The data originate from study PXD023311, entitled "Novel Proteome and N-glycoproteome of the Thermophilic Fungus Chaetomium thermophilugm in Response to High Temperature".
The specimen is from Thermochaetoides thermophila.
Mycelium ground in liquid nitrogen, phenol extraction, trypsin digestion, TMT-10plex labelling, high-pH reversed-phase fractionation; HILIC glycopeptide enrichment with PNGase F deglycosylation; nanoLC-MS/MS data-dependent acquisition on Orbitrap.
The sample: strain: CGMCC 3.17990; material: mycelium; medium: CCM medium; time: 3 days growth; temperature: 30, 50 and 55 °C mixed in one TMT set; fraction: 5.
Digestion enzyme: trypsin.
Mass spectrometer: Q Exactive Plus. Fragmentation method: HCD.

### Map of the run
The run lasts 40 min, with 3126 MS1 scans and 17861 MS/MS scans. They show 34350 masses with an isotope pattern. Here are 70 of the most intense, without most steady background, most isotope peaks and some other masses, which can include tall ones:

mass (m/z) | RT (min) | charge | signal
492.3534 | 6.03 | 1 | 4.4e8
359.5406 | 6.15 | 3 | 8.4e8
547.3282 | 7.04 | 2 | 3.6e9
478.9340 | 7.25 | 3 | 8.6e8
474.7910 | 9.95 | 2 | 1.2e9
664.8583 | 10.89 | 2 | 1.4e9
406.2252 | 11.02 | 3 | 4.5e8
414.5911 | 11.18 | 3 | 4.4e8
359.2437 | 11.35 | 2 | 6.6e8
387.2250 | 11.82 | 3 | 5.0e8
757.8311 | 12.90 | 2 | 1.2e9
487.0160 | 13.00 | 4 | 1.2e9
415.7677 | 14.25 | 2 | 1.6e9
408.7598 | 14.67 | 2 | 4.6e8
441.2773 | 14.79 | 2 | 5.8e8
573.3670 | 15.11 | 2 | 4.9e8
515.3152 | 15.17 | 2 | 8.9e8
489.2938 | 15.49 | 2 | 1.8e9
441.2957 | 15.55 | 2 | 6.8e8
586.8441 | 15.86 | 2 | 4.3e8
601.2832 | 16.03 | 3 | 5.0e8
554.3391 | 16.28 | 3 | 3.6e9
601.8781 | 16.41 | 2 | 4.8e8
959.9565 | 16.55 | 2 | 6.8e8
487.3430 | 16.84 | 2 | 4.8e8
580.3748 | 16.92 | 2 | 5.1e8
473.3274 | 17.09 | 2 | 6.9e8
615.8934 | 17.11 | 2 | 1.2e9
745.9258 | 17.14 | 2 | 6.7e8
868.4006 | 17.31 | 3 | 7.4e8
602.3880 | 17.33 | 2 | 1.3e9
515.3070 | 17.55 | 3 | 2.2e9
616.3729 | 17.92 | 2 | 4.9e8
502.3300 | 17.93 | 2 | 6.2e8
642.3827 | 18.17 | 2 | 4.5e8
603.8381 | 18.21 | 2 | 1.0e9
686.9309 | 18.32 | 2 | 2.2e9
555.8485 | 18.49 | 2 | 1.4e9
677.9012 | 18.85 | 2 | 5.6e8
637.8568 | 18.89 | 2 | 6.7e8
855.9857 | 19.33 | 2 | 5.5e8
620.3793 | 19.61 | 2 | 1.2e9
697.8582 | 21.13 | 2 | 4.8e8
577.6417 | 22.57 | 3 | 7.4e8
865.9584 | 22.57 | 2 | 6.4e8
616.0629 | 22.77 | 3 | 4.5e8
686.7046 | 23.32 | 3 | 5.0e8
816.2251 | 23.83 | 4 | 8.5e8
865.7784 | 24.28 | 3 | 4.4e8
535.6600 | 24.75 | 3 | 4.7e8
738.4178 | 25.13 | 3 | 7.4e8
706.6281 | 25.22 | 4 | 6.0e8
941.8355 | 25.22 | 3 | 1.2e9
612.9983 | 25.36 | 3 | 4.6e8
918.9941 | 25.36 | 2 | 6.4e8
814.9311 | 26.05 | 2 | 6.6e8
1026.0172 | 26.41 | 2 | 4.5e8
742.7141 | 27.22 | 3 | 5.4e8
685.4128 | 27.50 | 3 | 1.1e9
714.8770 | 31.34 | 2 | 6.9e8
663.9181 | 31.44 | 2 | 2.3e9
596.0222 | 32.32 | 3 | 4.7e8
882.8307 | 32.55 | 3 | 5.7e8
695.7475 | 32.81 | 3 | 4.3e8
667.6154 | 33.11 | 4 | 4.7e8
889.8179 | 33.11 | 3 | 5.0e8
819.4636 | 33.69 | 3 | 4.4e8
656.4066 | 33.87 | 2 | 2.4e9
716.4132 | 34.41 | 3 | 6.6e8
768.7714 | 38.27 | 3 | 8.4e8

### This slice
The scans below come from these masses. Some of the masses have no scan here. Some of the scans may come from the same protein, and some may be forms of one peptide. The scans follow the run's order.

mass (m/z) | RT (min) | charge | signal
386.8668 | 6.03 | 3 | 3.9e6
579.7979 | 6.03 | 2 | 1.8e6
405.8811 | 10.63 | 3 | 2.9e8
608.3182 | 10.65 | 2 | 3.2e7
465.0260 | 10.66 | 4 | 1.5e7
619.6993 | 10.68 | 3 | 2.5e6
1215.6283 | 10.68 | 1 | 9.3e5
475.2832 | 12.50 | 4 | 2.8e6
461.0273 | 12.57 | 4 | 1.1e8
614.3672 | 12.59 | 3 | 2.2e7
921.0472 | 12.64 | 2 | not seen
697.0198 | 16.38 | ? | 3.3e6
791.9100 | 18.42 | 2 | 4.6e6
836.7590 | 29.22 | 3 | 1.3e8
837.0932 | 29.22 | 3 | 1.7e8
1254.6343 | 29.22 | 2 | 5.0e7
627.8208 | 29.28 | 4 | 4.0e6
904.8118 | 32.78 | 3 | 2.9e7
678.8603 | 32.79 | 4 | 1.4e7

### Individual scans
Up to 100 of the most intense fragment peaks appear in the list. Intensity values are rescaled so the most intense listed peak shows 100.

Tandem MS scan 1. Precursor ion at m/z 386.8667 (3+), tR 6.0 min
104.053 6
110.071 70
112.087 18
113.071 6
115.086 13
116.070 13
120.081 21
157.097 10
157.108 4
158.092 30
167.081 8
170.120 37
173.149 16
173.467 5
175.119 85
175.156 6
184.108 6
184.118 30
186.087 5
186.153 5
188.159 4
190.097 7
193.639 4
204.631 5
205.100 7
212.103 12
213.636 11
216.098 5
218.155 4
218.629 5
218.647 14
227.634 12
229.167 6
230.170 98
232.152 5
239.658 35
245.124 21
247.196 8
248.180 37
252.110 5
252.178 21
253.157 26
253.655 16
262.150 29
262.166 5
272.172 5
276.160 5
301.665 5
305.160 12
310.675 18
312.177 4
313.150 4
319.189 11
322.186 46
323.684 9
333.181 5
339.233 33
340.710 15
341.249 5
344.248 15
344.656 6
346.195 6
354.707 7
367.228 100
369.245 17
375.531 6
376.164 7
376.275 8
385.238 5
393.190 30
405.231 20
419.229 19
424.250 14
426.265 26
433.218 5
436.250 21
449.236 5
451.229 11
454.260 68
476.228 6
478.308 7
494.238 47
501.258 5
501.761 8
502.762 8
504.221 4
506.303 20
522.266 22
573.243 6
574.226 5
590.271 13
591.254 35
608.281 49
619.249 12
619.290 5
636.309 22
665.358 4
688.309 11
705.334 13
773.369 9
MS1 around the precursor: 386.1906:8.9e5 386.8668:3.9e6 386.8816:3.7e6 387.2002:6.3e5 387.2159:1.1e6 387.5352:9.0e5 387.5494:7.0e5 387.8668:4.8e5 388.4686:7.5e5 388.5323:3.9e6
Assigned peaks:
mz,ion
367.228,b1
230.170,tag ion
175.119,y1
110.071,H immonium
454.260,b2
608.281,y5
494.238,y4
591.254,y5-NH3
339.233,a1
158.092,y1-NH3
184.118,b1²⁺
393.190,y3
262.150,y2
426.265,a2
436.250,b2-H2O
245.124,y2-NH3
112.087,R-NH3 immonium
590.271,y5-H2O
705.334,y6
227.634,b2²⁺
212.103,int. PN
688.309,y6-NH3
376.164,y3-NH3
104.053,M immonium
344.656,y6-NH3²⁺
476.228,y4-H2O
184.108,int. PN-CO
218.629,b2-H2O²⁺
333.181,b4²⁺
276.160,b3²⁺
216.098,int. NT
157.108,y1-H2O
665.358,b4
313.150,int. PNT
Top candidate: (+229.16)-HSPNTMSR [99%]
Looks chimeric with: (+229.16)-RHNAEFR/3 at m/z 386.88, with y2 322.186, y3 451.229, y4 522.266, y5 636.309, y6 773.369

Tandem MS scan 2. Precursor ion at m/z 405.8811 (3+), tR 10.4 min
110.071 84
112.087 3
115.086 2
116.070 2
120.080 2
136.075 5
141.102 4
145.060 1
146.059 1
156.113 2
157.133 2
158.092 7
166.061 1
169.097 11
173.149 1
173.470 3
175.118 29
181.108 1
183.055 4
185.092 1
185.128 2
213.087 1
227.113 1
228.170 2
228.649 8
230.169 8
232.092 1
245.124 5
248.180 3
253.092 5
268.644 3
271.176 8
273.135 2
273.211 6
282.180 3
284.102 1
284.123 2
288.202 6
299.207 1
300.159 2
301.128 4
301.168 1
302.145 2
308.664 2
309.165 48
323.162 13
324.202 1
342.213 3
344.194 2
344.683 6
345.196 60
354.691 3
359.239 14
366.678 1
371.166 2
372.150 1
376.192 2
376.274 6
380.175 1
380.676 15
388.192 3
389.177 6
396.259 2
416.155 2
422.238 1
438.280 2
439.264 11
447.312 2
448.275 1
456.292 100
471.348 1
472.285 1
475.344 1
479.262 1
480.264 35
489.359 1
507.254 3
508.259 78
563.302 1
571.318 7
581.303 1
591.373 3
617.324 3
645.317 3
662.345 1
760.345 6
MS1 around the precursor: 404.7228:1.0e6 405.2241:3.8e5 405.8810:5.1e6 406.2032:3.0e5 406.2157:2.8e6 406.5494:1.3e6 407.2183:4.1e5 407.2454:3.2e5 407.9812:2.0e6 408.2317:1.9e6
Assigned peaks:
mz,ion
456.292,y4
110.071,H immonium
508.259,b2
345.196,b1
480.264,a2
175.118,y1
380.676,b4²⁺
359.239,y3
323.162,b3²⁺
169.097,int. PA
439.264,y4-NH3
228.649,y4²⁺
230.169,tag ion
271.176,y2-NH3
158.092,y1-NH3
571.318,y5
760.345,b4
288.202,y2
253.092,int. HD
136.075,Y immonium
141.102,int. PA-CO
301.128,int. YH
645.317,b3
342.213,y3-NH3
617.324,a3
282.180,int. PAL
112.087,R-NH3 immonium
354.691,y6²⁺
273.135,int. YH-CO
185.128,int. AL
416.155,int. YHD
284.123,int. DPA
438.280,y4-H2O
157.133,int. AL-CO
185.092,int. DP-CO
213.087,int. DP
Top candidate: (+229.16)-DYHDPALR [99%]

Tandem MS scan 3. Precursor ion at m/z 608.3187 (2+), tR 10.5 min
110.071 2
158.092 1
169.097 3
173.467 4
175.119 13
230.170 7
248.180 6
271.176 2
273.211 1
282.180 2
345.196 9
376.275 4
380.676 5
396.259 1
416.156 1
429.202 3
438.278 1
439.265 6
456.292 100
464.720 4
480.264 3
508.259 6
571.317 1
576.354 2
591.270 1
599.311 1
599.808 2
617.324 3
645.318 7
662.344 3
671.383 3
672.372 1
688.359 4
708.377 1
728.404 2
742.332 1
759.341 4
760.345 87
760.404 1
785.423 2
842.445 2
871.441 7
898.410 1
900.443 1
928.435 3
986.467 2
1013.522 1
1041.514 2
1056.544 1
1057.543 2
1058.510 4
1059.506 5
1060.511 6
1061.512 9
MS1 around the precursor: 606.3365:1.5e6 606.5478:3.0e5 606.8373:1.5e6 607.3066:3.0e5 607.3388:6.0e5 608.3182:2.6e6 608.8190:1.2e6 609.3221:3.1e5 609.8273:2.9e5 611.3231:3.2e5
The same neutral mass as scan 2, in a different charge state and at about the same time. Recurring here: scan 2's b1, b2, b3, b4, b4²⁺, y1, y4 and y5.
Assigned peaks:
mz,ion
456.292,y4
760.345,b4
175.119,y1
345.196,b1
871.441,y7
645.318,b3
230.170,tag ion
508.259,b2
439.265,y4-NH3
380.676,b4²⁺
464.720,b6²⁺
928.435,b6
480.264,a2
169.097,int. PA
617.324,a3
429.202,b5²⁺
599.808,parent-NH3²⁺
271.176,y2-NH3
1041.514,b7
110.071,H immonium
282.180,int. PAL
1013.522,a7
438.278,y4-H2O
158.092,y1-NH3
900.443,a6
708.377,y6
416.156,int. YHD
742.332,b4-H2O
571.317,y5
599.311,parent-H2O²⁺
Top candidate: (+229.16)-DYHDPALR [99%]

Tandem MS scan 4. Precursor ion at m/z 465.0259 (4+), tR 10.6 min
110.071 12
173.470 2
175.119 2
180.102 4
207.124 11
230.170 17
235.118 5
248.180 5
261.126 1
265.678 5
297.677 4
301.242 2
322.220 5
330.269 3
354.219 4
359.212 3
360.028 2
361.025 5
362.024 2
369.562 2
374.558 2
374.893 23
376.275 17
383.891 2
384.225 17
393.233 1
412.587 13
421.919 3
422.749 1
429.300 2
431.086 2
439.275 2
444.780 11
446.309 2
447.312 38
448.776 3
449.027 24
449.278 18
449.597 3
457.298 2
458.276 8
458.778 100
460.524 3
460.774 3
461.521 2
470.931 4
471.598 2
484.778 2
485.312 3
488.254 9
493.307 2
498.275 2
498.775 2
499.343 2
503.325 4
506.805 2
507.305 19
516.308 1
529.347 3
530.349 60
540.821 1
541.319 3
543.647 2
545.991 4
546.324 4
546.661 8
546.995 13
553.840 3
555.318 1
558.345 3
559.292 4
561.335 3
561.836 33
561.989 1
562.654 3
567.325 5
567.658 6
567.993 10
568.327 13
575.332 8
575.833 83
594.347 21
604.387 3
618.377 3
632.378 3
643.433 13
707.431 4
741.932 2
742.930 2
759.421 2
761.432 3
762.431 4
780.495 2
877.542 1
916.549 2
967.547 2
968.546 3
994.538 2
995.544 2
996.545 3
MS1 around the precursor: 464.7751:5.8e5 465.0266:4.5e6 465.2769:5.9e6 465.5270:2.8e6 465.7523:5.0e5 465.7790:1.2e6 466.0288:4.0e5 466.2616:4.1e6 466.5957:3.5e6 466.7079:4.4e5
Assigned peaks:
mz,ion
458.778,b4²⁺
575.833,b6²⁺
530.349,y3-CH4SO
447.312,y2
449.027,parent-CH4SO⁴⁺
594.347,y3
507.305,b5²⁺
449.278,parent-CH4SO⁴⁺ M+1
384.225,b6³⁺
230.170,tag ion
376.275,y1
643.433,y4-CH4SO
110.071,H immonium
207.124,int. PH-CO
488.254,b2
235.118,int. PH
265.678,y3-CH4SO²⁺
567.325,b6-NH3²⁺
322.220,y4-CH4SO²⁺
470.931,b8³⁺
354.219,y4²⁺
297.677,y3²⁺
559.292,b3
707.431,y4
460.774,parent-NH3⁴⁺
460.524,parent-H2O⁴⁺
632.378,b7²⁺
421.919,b7³⁺
359.212,b1
558.345,int. EAK(+229.16)
780.495,y5-CH4SO
429.300,y2-H2O
916.549,b4
422.749,y5²⁺
261.126,int. IM(+15.99)
877.542,y6-CH4SO
Top candidate: (+229.16)-EEAK(+229.16)PHIM(+15.99)AK(+229.16) [99%]

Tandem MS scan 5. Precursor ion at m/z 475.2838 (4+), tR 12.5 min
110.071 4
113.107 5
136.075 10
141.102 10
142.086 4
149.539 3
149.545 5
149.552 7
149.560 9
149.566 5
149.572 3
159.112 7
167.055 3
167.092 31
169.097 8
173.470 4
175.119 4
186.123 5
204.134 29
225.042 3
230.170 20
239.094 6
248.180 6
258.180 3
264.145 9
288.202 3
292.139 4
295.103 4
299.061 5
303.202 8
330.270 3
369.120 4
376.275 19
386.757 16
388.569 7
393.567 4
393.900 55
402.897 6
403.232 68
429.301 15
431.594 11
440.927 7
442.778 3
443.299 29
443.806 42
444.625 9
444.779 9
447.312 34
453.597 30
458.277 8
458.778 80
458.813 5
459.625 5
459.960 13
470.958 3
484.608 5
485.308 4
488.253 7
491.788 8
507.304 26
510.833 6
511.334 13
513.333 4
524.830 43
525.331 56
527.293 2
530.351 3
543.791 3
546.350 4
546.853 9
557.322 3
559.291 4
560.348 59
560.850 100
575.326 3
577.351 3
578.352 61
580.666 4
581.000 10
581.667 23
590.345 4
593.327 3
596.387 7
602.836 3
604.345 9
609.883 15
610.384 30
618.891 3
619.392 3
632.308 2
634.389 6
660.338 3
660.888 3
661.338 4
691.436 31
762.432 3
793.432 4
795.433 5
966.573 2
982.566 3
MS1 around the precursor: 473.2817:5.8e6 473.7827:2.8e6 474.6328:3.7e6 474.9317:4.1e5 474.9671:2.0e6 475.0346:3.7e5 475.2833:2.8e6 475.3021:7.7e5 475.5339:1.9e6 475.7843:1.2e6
Relative to scan 4, this peptide measures about 41.03 Da heavier. Shared peaks include that scan's b2, b3, b4²⁺, b5²⁺, y1 and y2. Shifted by that mass, divided by the ion's charge: scan 4's b8³⁺ to 484.608.
Assigned peaks:
mz,ion
458.778,b4²⁺
403.232,b6³⁺
578.352,y3
447.312,y2
691.436,y4
507.304,b5²⁺
230.170,tag ion
376.275,y1
429.301,y2-H2O
604.345,b6²⁺
491.788,y6²⁺
488.253,b2
440.927,b7³⁺
484.608,b8³⁺
110.071,H immonium
559.291,b3
470.958,y8³⁺
660.888,b7²⁺
982.566,y6
Top candidate: (+229.16)-EEAK(+229.16)PH(+57.02)IMAK(+229.16) [90%]

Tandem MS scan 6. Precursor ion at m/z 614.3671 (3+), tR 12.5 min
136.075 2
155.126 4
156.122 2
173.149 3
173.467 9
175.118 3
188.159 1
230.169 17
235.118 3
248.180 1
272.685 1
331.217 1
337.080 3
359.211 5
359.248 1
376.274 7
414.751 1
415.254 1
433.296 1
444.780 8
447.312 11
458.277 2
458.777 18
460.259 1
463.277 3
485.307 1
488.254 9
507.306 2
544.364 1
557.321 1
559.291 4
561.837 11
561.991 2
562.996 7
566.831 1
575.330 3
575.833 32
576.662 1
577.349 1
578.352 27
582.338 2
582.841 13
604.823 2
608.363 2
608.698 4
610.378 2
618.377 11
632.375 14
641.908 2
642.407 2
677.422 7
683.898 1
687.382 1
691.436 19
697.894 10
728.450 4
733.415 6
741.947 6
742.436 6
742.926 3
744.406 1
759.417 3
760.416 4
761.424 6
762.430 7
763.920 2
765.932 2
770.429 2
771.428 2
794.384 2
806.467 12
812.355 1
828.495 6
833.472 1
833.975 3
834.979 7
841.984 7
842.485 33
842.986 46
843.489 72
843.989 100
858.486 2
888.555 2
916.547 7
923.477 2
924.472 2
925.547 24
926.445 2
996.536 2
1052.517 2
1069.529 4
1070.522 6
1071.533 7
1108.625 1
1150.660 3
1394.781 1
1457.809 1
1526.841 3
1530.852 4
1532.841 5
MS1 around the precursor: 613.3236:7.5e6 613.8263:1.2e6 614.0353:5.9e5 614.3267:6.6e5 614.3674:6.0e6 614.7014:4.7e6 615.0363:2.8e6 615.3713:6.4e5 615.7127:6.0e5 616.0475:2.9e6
Against scan 5, this peptide measures about 57.03 Da lighter. The peaks in common include that scan's b2, b3, b4²⁺, b5²⁺, y1, y2, y3 and y4. Shifted by that mass, divided by the ion's charge: that scan's b6²⁺ to 575.833, b7²⁺ to 632.375, y6 to 925.547, y6²⁺ to 463.277.
Assigned peaks:
mz,ion
575.833,b6²⁺
578.352,y3
925.547,y6
691.436,y4
458.777,b4²⁺
230.169,tag ion
632.375,b7²⁺
447.312,y2
697.894,b8²⁺
488.254,b2
677.422,y8²⁺
376.274,y1
916.547,b4
828.495,y5
741.947,y9²⁺
733.415,b9²⁺
359.211,b1
559.291,b3
608.698,parent-H2O³⁺ M+1
463.277,y6²⁺
1150.660,b6
608.363,parent-H2O³⁺
642.407,y7²⁺ M+1
641.908,y7²⁺
888.555,a4
507.306,b5²⁺
331.217,a1
1394.781,b8
460.259,a2
414.751,y5²⁺
415.254,y5²⁺ M+1
566.831,b6-H2O²⁺
359.248,y1-NH3
Top candidate: (+229.16)-EEAK(+229.16)PHIMAK(+229.16) [99%]

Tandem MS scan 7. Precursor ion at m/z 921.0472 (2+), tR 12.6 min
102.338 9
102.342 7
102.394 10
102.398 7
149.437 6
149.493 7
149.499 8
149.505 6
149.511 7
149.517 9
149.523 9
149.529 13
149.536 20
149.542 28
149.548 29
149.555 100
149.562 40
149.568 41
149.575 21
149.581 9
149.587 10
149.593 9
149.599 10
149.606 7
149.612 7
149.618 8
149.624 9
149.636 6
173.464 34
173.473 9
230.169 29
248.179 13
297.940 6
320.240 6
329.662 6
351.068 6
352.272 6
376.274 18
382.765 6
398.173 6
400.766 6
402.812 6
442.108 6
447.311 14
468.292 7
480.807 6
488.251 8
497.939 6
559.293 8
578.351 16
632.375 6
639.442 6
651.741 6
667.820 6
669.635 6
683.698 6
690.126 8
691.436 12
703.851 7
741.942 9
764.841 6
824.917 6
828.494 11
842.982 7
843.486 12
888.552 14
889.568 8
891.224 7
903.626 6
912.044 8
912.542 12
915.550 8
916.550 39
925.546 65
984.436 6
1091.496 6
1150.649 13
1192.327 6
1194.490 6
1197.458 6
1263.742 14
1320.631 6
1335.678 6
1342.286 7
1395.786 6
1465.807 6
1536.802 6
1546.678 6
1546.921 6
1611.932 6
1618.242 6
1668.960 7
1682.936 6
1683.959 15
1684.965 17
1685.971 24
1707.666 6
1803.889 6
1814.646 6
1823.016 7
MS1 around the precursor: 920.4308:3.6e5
Same neutral mass as scan 6, in a different charge state and at about the same time. Shared peaks include that scan's b7²⁺, y1, y2, y3, y4, y5, y6 and y9²⁺.
Assigned peaks:
mz,ion
925.546,y6
916.550,b4
230.169,tag ion
376.274,y1
578.351,y3
1263.742,b7
447.311,y2
888.552,a4
1150.649,b6
691.436,y4
912.542,parent-H2O²⁺ M+1
828.494,y5
741.942,y9²⁺
488.251,b2
559.293,b3
912.044,parent-H2O²⁺
1465.807,b9
632.375,b7²⁺
Top candidate: (+229.16)-EEAK(+229.16)PHIMAK(+229.16) [99%]

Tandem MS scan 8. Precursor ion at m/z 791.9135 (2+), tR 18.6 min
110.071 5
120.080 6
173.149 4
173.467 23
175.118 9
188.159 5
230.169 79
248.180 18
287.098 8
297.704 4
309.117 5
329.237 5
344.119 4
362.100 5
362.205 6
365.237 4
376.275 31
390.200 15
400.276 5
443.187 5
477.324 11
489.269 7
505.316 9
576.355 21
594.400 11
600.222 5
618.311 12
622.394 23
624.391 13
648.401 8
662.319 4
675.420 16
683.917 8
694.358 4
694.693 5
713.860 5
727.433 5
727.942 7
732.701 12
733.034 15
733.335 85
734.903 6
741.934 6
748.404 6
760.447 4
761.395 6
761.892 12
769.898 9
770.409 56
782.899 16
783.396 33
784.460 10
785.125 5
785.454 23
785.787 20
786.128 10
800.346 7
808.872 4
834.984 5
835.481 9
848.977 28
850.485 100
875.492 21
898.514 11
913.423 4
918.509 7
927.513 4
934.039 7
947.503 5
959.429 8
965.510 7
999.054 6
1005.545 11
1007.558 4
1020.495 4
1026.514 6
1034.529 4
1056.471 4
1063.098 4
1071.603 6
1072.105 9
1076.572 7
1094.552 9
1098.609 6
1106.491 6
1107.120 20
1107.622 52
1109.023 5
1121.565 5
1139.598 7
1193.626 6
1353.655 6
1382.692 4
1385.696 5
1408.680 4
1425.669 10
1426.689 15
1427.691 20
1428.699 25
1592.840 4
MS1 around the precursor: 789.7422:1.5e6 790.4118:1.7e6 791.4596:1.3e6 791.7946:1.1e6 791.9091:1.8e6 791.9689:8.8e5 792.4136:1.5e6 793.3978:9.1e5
Assigned peaks:
mz,ion
850.485,y5
733.335,b4
230.169,tag ion
783.396,parent-NH3²⁺
376.275,y1
782.899,parent-H2O²⁺
390.200,b1
624.391,y3
618.311,b3
477.324,y2
1094.552,y7
959.429,b6
489.269,b2
965.510,y6
120.080,F immonium
362.205,a1
1106.491,b7
1193.626,y8
947.503,y6-H2O
Top candidate: (+229.16)-C(+57.02)VEDPQ(+0.98)FTK(+229.16) [98%]

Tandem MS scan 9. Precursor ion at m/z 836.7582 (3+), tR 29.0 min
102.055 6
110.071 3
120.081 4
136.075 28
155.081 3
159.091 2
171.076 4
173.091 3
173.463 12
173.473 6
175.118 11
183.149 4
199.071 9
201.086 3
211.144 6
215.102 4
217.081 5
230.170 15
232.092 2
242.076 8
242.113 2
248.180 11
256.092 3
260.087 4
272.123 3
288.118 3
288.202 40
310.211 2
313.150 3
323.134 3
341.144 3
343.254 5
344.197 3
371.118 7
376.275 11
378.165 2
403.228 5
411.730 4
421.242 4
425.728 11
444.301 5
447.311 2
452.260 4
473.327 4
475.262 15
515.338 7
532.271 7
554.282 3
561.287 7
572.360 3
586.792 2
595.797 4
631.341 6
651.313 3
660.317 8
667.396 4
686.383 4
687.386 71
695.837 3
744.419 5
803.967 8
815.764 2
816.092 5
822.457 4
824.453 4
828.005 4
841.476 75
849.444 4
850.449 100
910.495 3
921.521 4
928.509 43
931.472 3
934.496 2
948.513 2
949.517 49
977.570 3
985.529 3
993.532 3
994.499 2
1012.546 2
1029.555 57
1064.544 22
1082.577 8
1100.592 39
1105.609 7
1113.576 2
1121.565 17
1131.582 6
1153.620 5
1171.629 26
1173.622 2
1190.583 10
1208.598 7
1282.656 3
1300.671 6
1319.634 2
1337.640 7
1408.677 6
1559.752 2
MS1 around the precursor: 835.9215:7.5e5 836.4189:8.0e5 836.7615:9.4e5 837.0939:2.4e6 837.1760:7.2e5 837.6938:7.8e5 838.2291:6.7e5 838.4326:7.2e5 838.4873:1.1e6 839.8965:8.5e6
Assigned peaks:
mz,ion
850.449,b6
841.476,y7
687.386,b5
1029.555,y9
949.517,b7
928.509,y8
288.202,y2
1100.592,y10
136.075,Y immonium
1171.629,y11
1064.544,b8
1121.565,b9
230.170,tag ion
175.118,y1
1190.583,b10-H2O
199.071,int. SE-H2O
242.076,int. DGS-H2O
1082.577,y10-H2O
532.271,y4
1337.640,b11
1208.598,b10
515.338,b3
1408.677,b12
631.341,y5
102.055,E immonium
211.144,int. PL
1300.671,y12
444.301,b2
744.419,y6
403.228,y3
343.254,b1
1153.620,y11-H2O
217.081,int. SE
215.102,int. VD
183.149,int. PL-CO
822.457,a6
921.521,a7
260.087,int. DGS
421.242,y7²⁺
824.453,y7-NH3
272.123,int. VDG
554.282,int. PLVED
1282.656,y12-H2O
572.360,b4
910.495,y8-H2O
288.118,int. SEA
173.091,int. TA
201.086,int. EA
155.081,int. TA-H2O
310.211,int. PLV
1559.752,y15
1319.634,b11-H2O
378.165,int. DYV
Top candidate: (+229.16)-LTAGDYVDGSEAATSPLVEDLR [99%]

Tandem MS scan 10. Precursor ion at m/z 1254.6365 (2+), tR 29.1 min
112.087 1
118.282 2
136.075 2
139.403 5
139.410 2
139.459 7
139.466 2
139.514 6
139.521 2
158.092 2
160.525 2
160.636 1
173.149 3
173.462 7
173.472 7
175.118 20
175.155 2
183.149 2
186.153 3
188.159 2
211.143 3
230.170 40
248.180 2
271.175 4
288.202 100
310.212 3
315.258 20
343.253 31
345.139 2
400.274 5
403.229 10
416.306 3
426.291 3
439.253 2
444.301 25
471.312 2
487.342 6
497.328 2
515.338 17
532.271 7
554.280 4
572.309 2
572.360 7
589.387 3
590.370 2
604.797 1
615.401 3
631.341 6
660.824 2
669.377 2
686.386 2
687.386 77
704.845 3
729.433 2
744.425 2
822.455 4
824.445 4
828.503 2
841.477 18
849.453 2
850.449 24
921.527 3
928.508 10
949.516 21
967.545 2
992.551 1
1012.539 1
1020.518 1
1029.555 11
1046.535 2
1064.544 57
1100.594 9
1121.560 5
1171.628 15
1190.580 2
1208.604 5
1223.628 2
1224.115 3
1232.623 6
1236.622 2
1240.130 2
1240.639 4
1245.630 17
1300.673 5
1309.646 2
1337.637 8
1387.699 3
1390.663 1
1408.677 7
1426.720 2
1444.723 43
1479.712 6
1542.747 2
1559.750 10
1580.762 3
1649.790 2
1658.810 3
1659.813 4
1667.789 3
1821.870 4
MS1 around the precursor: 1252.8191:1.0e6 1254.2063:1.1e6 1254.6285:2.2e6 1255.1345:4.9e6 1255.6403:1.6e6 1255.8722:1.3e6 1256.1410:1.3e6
Same neutral mass as scan 9, in a different charge state and at about the same time. Recurring here: that scan's y6, y7, y8, y9, y10, y11, y12 and y15.
Assigned peaks:
mz,ion
288.202,y2
687.386,b5
1064.544,b8
1444.723,y14
230.170,tag ion
343.253,b1
444.301,b2
850.449,b6
949.516,b7
175.118,y1
315.258,a1
841.477,y7
515.338,b3
1245.630,parent-H2O²⁺
1171.628,y11
1029.555,y9
928.508,y8
403.229,y3
1559.750,y15
1100.594,y10
1337.637,b11
532.271,y4
572.360,b4
1408.677,b12
1479.712,b13
487.342,a3
631.341,y5
1121.560,b9
1300.673,y12
1208.604,b10
824.445,y7-NH3
271.175,y2-NH3
554.280,int. PLVED
1821.870,y17
1659.813,y16 M+1
822.455,a6
1387.699,y13
921.527,a7
1580.762,b14
426.291,b2-H2O
416.306,a2
1658.810,y16
1667.789,b15
310.212,int. PLV
211.143,int. PL
183.149,int. PL-CO
1309.646,a11
1649.790,b15-H2O
1046.535,b8-H2O
136.075,Y immonium
1190.580,b10-H2O
1426.720,y14-H2O
158.092,y1-NH3
497.328,b3-H2O
669.377,b5-H2O
439.253,int. PLVE
345.139,int. TAGD
744.425,y6
1390.663,b12-H2O
112.087,R-NH3 immonium
Top candidate: (+229.16)-LTAGDYVDGSEAATSPLVEDLR [99%]

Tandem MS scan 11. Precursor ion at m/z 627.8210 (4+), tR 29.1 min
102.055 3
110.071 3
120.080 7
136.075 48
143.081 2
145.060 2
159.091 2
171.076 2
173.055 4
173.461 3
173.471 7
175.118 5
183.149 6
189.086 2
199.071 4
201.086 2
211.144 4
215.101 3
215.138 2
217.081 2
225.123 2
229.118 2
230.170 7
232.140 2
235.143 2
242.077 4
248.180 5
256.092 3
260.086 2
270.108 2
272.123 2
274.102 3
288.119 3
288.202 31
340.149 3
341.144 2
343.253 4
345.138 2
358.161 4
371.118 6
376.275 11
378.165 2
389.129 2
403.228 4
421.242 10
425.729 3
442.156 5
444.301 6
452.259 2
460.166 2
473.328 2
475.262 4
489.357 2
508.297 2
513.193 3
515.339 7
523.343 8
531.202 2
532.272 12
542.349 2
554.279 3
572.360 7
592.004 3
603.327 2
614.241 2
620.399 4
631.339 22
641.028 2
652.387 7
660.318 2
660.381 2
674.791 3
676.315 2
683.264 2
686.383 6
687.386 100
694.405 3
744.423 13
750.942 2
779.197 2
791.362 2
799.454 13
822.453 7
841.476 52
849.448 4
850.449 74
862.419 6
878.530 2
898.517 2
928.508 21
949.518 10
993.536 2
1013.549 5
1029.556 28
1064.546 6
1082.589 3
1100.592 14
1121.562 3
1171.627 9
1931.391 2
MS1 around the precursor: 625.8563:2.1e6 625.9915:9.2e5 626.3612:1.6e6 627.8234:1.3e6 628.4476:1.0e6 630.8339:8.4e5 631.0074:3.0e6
Same neutral mass as scan 9, in a different charge state and at about the same time. Recurring here: scan 9's y5, y6, y7, y7²⁺, y8, y9, y10 and y11.
Assigned peaks:
mz,ion
687.386,b5
850.449,b6
841.476,y7
136.075,Y immonium
288.202,y2
1029.556,y9
631.339,y5
928.508,y8
1100.592,y10
744.423,y6
532.272,y4
949.518,b7
421.242,y7²⁺
1171.627,y11
515.339,b3
822.453,a6
572.360,b4
230.170,tag ion
444.301,b2
1064.546,b8
183.149,int. PL-CO
175.118,y1
343.253,b1
211.144,int. PL
242.077,int. DGS-H2O
403.228,y3
199.071,int. SE-H2O
358.161,int. EDL
173.055,int. GD
1082.589,y10-H2O
1121.562,b9
340.149,int. EDL-H2O
288.119,int. SEA
554.279,int. PLVED
102.055,E immonium
215.101,int. VD
256.092,int. GSE-H2O
274.102,int. GSE
270.108,int. SEA-H2O
217.081,int. SE
260.086,int. DGS
389.129,int. DGSE
345.138,int. TAGD
201.086,int. EA
171.076,int. TS-H2O
229.118,int. VE
145.060,int. GS
272.123,int. VDG
378.165,int. DYV
143.081,int. AA
189.086,int. TS
Top candidate: (+229.16)-LTAGDYVDGSEAATSPLVEDLR [99%]

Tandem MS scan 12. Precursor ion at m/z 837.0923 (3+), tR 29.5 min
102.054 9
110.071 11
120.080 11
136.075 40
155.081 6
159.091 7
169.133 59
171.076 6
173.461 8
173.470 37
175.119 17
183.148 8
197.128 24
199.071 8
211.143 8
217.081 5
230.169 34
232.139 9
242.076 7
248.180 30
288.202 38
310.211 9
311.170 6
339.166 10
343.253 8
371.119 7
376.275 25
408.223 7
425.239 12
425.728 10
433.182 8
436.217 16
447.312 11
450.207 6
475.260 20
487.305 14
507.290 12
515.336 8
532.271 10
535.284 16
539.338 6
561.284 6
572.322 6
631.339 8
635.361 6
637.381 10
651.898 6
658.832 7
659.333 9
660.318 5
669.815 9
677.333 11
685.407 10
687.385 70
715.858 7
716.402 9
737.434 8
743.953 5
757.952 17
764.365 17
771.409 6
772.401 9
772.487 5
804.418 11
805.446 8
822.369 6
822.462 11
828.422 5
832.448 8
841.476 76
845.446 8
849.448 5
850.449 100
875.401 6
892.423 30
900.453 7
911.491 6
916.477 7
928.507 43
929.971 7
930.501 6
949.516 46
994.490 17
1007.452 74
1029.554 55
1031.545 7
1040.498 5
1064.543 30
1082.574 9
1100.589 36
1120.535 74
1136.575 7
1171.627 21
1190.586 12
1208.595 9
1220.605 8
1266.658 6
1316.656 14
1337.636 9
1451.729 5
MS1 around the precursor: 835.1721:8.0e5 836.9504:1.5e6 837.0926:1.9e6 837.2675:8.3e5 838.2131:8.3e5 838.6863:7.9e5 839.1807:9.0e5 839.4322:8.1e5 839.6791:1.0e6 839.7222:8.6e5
Assigned peaks:
mz,ion
850.449,b6
841.476,y7
687.385,b5
1029.554,y9
949.516,b7
928.507,y8
136.075,Y immonium
288.202,y2
1100.589,y10
230.169,tag ion
1064.543,b8
1171.627,y11
175.119,y1
1190.586,b10-H2O
532.271,y4
1082.574,y10-H2O
1208.595,b10
102.054,E immonium
1337.636,b11
310.211,int. PLV
183.148,int. PL-CO
199.071,int. SE-H2O
343.253,b1
631.339,y5
211.143,int. PL
515.336,b3
217.081,int. SE
Top candidate: (+229.16)-LTAGDYVDGSEAATSPLVEDLR picked at isotope +1 [99%]

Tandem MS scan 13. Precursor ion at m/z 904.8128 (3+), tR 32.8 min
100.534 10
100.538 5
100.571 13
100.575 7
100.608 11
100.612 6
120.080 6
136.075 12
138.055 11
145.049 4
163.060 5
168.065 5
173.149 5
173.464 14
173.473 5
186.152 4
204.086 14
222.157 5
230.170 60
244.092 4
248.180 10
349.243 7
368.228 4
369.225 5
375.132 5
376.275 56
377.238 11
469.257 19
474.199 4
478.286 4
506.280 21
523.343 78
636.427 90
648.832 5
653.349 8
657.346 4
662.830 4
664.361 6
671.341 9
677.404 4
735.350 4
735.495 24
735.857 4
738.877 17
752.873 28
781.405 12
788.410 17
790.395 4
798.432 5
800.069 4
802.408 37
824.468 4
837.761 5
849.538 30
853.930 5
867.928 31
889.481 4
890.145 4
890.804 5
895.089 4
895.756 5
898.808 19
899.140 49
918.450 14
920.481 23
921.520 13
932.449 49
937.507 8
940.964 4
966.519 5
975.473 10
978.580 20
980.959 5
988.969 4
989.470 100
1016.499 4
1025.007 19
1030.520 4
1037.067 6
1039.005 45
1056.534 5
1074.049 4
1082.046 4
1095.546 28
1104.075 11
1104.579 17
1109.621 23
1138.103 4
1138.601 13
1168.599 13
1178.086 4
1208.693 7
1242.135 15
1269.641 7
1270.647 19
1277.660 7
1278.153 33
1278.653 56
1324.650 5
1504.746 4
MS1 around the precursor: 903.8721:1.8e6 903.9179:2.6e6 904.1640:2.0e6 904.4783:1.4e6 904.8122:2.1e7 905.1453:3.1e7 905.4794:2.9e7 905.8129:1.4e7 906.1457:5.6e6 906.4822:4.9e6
Assigned peaks:
mz,ion
989.470,b14²⁺
636.427,y3
523.343,y2
230.170,tag ion
376.275,y1
899.140,parent-NH3³⁺
932.449,b13²⁺
1039.005,b15²⁺
802.408,b11²⁺
867.928,b12²⁺
849.538,y5
752.873,b10²⁺
1095.546,b16²⁺
735.495,y4
1109.621,y7
920.481,b5-NH3
506.280,b2
978.580,y6
898.808,parent-H2O³⁺
469.257,b5²⁺
1104.579,y16²⁺ M+1
1168.599,y17²⁺
136.075,Y immonium
781.405,b4
1104.075,y16²⁺
377.238,b1
671.341,b9²⁺
653.349,b3
937.507,b5
349.243,a1
1208.693,y8
120.080,F immonium
375.132,int. MEN
980.959,b14-NH3²⁺
1324.650,b9-NH3
966.519,y14²⁺
474.199,int. VMEN
478.286,a2
1504.746,b10
662.830,b9-NH3²⁺
244.092,int. EN
Top candidate: (+229.16)-FEFQRPYGSYVMENVLFK(+229.16) [99%]

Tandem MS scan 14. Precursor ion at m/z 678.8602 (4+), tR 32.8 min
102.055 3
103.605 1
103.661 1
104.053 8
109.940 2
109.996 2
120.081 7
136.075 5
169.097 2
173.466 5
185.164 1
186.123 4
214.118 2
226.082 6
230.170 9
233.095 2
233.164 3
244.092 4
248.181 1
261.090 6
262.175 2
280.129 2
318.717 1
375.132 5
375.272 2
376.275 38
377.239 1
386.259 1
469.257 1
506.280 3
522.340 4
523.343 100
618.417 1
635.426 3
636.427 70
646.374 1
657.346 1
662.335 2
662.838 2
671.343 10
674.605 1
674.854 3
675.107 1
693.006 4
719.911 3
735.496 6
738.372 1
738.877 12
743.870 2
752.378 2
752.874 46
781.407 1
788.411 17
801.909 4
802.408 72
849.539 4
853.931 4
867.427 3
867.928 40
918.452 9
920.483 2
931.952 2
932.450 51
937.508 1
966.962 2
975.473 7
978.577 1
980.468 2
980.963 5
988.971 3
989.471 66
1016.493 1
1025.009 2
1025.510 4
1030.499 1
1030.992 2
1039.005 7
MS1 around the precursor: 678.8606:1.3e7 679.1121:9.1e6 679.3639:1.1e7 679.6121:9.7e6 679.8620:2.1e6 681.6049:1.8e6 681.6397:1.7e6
The same neutral mass as scan 13, at another charge and at about the same time. Recurring here: scan 13's b14²⁺, b15²⁺, y1, y2, y3, y4, y5 and y6.
Assigned peaks:
mz,ion
523.343,y2
802.408,b11²⁺
636.427,y3
989.471,b14²⁺
932.450,b13²⁺
752.874,b10²⁺
867.928,b12²⁺
376.275,y1
671.343,b9²⁺
230.170,tag ion
104.053,M immonium
120.081,F immonium
1039.005,b15²⁺
226.082,int. EN-H2O
261.090,int. ME
735.496,y4
375.132,int. MEN
980.963,b14-NH3²⁺
136.075,Y immonium
244.092,int. EN
186.123,int. NV-CO
849.539,y5
102.055,E immonium
674.854,parent-NH3⁴⁺ M+1
506.280,b2
662.838,b9-H2O²⁺ M+1
662.335,b9-H2O²⁺
920.483,b5-NH3
743.870,b10-H2O²⁺
1030.992,b15-NH3²⁺ M+1
233.095,int. ME-CO
262.175,y2²⁺
980.468,b14-H2O²⁺
214.118,int. NV
675.107,parent-NH3⁴⁺ M+2
469.257,b5²⁺
674.605,parent-NH3⁴⁺
618.417,y3-H2O
937.508,b5
1030.499,b15-NH3²⁺
318.717,y3²⁺
978.577,y6
377.239,b1
781.407,b4
Top candidate: (+229.16)-FEFQRPYGSYVMENVLFK(+229.16) [99%]

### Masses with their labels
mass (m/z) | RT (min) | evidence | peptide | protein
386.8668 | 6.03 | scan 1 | (+229.16)-HSPNTMSR | 2-methylcitrate dehydratase-like protein (G0S1D1)
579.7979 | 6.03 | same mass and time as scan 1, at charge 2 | (+229.16)-HSPNTMSR | 2-methylcitrate dehydratase-like protein (G0S1D1)
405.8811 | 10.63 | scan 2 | (+229.16)-DYHDPALR | 2-methylcitrate dehydratase-like protein (G0S1D1)
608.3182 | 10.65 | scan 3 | (+229.16)-DYHDPALR | 2-methylcitrate dehydratase-like protein (G0S1D1)
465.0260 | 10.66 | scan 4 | (+229.16)-EEAK(+229.16)PHIM(+15.99)AK(+229.16) | 2-methylcitrate dehydratase-like protein (G0S1D1)
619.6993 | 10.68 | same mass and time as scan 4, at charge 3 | (+229.16)-EEAK(+229.16)PHIM(+15.99)AK(+229.16) | 2-methylcitrate dehydratase-like protein (G0S1D1)
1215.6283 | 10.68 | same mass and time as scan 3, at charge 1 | (+229.16)-DYHDPALR | 2-methylcitrate dehydratase-like protein (G0S1D1)
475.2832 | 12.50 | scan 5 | (+229.16)-EEAK(+229.16)PH(+57.02)IMAK(+229.16) | 2-methylcitrate dehydratase-like protein (G0S1D1)
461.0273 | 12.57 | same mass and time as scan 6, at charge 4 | (+229.16)-EEAK(+229.16)PHIMAK(+229.16) | 2-methylcitrate dehydratase-like protein (G0S1D1)
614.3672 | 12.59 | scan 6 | (+229.16)-EEAK(+229.16)PHIMAK(+229.16) | 2-methylcitrate dehydratase-like protein (G0S1D1)
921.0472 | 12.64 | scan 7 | (+229.16)-EEAK(+229.16)PHIMAK(+229.16) | 2-methylcitrate dehydratase-like protein (G0S1D1)
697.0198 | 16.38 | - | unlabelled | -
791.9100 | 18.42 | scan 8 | (+229.16)-C(+57.02)VEDPQ(+0.98)FTK(+229.16) | 2-methylcitrate dehydratase-like protein (G0S1D1)
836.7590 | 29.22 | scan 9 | (+229.16)-LTAGDYVDGSEAATSPLVEDLR | 2-methylcitrate dehydratase-like protein (G0S1D1)
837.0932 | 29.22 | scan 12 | (+229.16)-LTAGDYVDGSEAATSPLVEDLR picked at isotope +1 | 2-methylcitrate dehydratase-like protein (G0S1D1)
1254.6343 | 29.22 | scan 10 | (+229.16)-LTAGDYVDGSEAATSPLVEDLR | 2-methylcitrate dehydratase-like protein (G0S1D1)
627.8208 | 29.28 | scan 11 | (+229.16)-LTAGDYVDGSEAATSPLVEDLR | 2-methylcitrate dehydratase-like protein (G0S1D1)
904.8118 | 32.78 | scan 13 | (+229.16)-FEFQRPYGSYVMENVLFK(+229.16) | 2-methylcitrate dehydratase-like protein (G0S1D1)
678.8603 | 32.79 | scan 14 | (+229.16)-FEFQRPYGSYVMENVLFK(+229.16) | 2-methylcitrate dehydratase-like protein (G0S1D1)

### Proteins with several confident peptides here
- Scans 1, 2, 3, 4, 5, 6, 7, 8, 9, 10, 11, 12, 13 and 14: 6 peptides of 2-methylcitrate dehydratase-like protein (CTHT_0013170, G0S1D1, Chaetomium thermophilum). These scans cover residues 286-293, 340-357, 435-456, 461-477 and 509-518 of its 566 residues.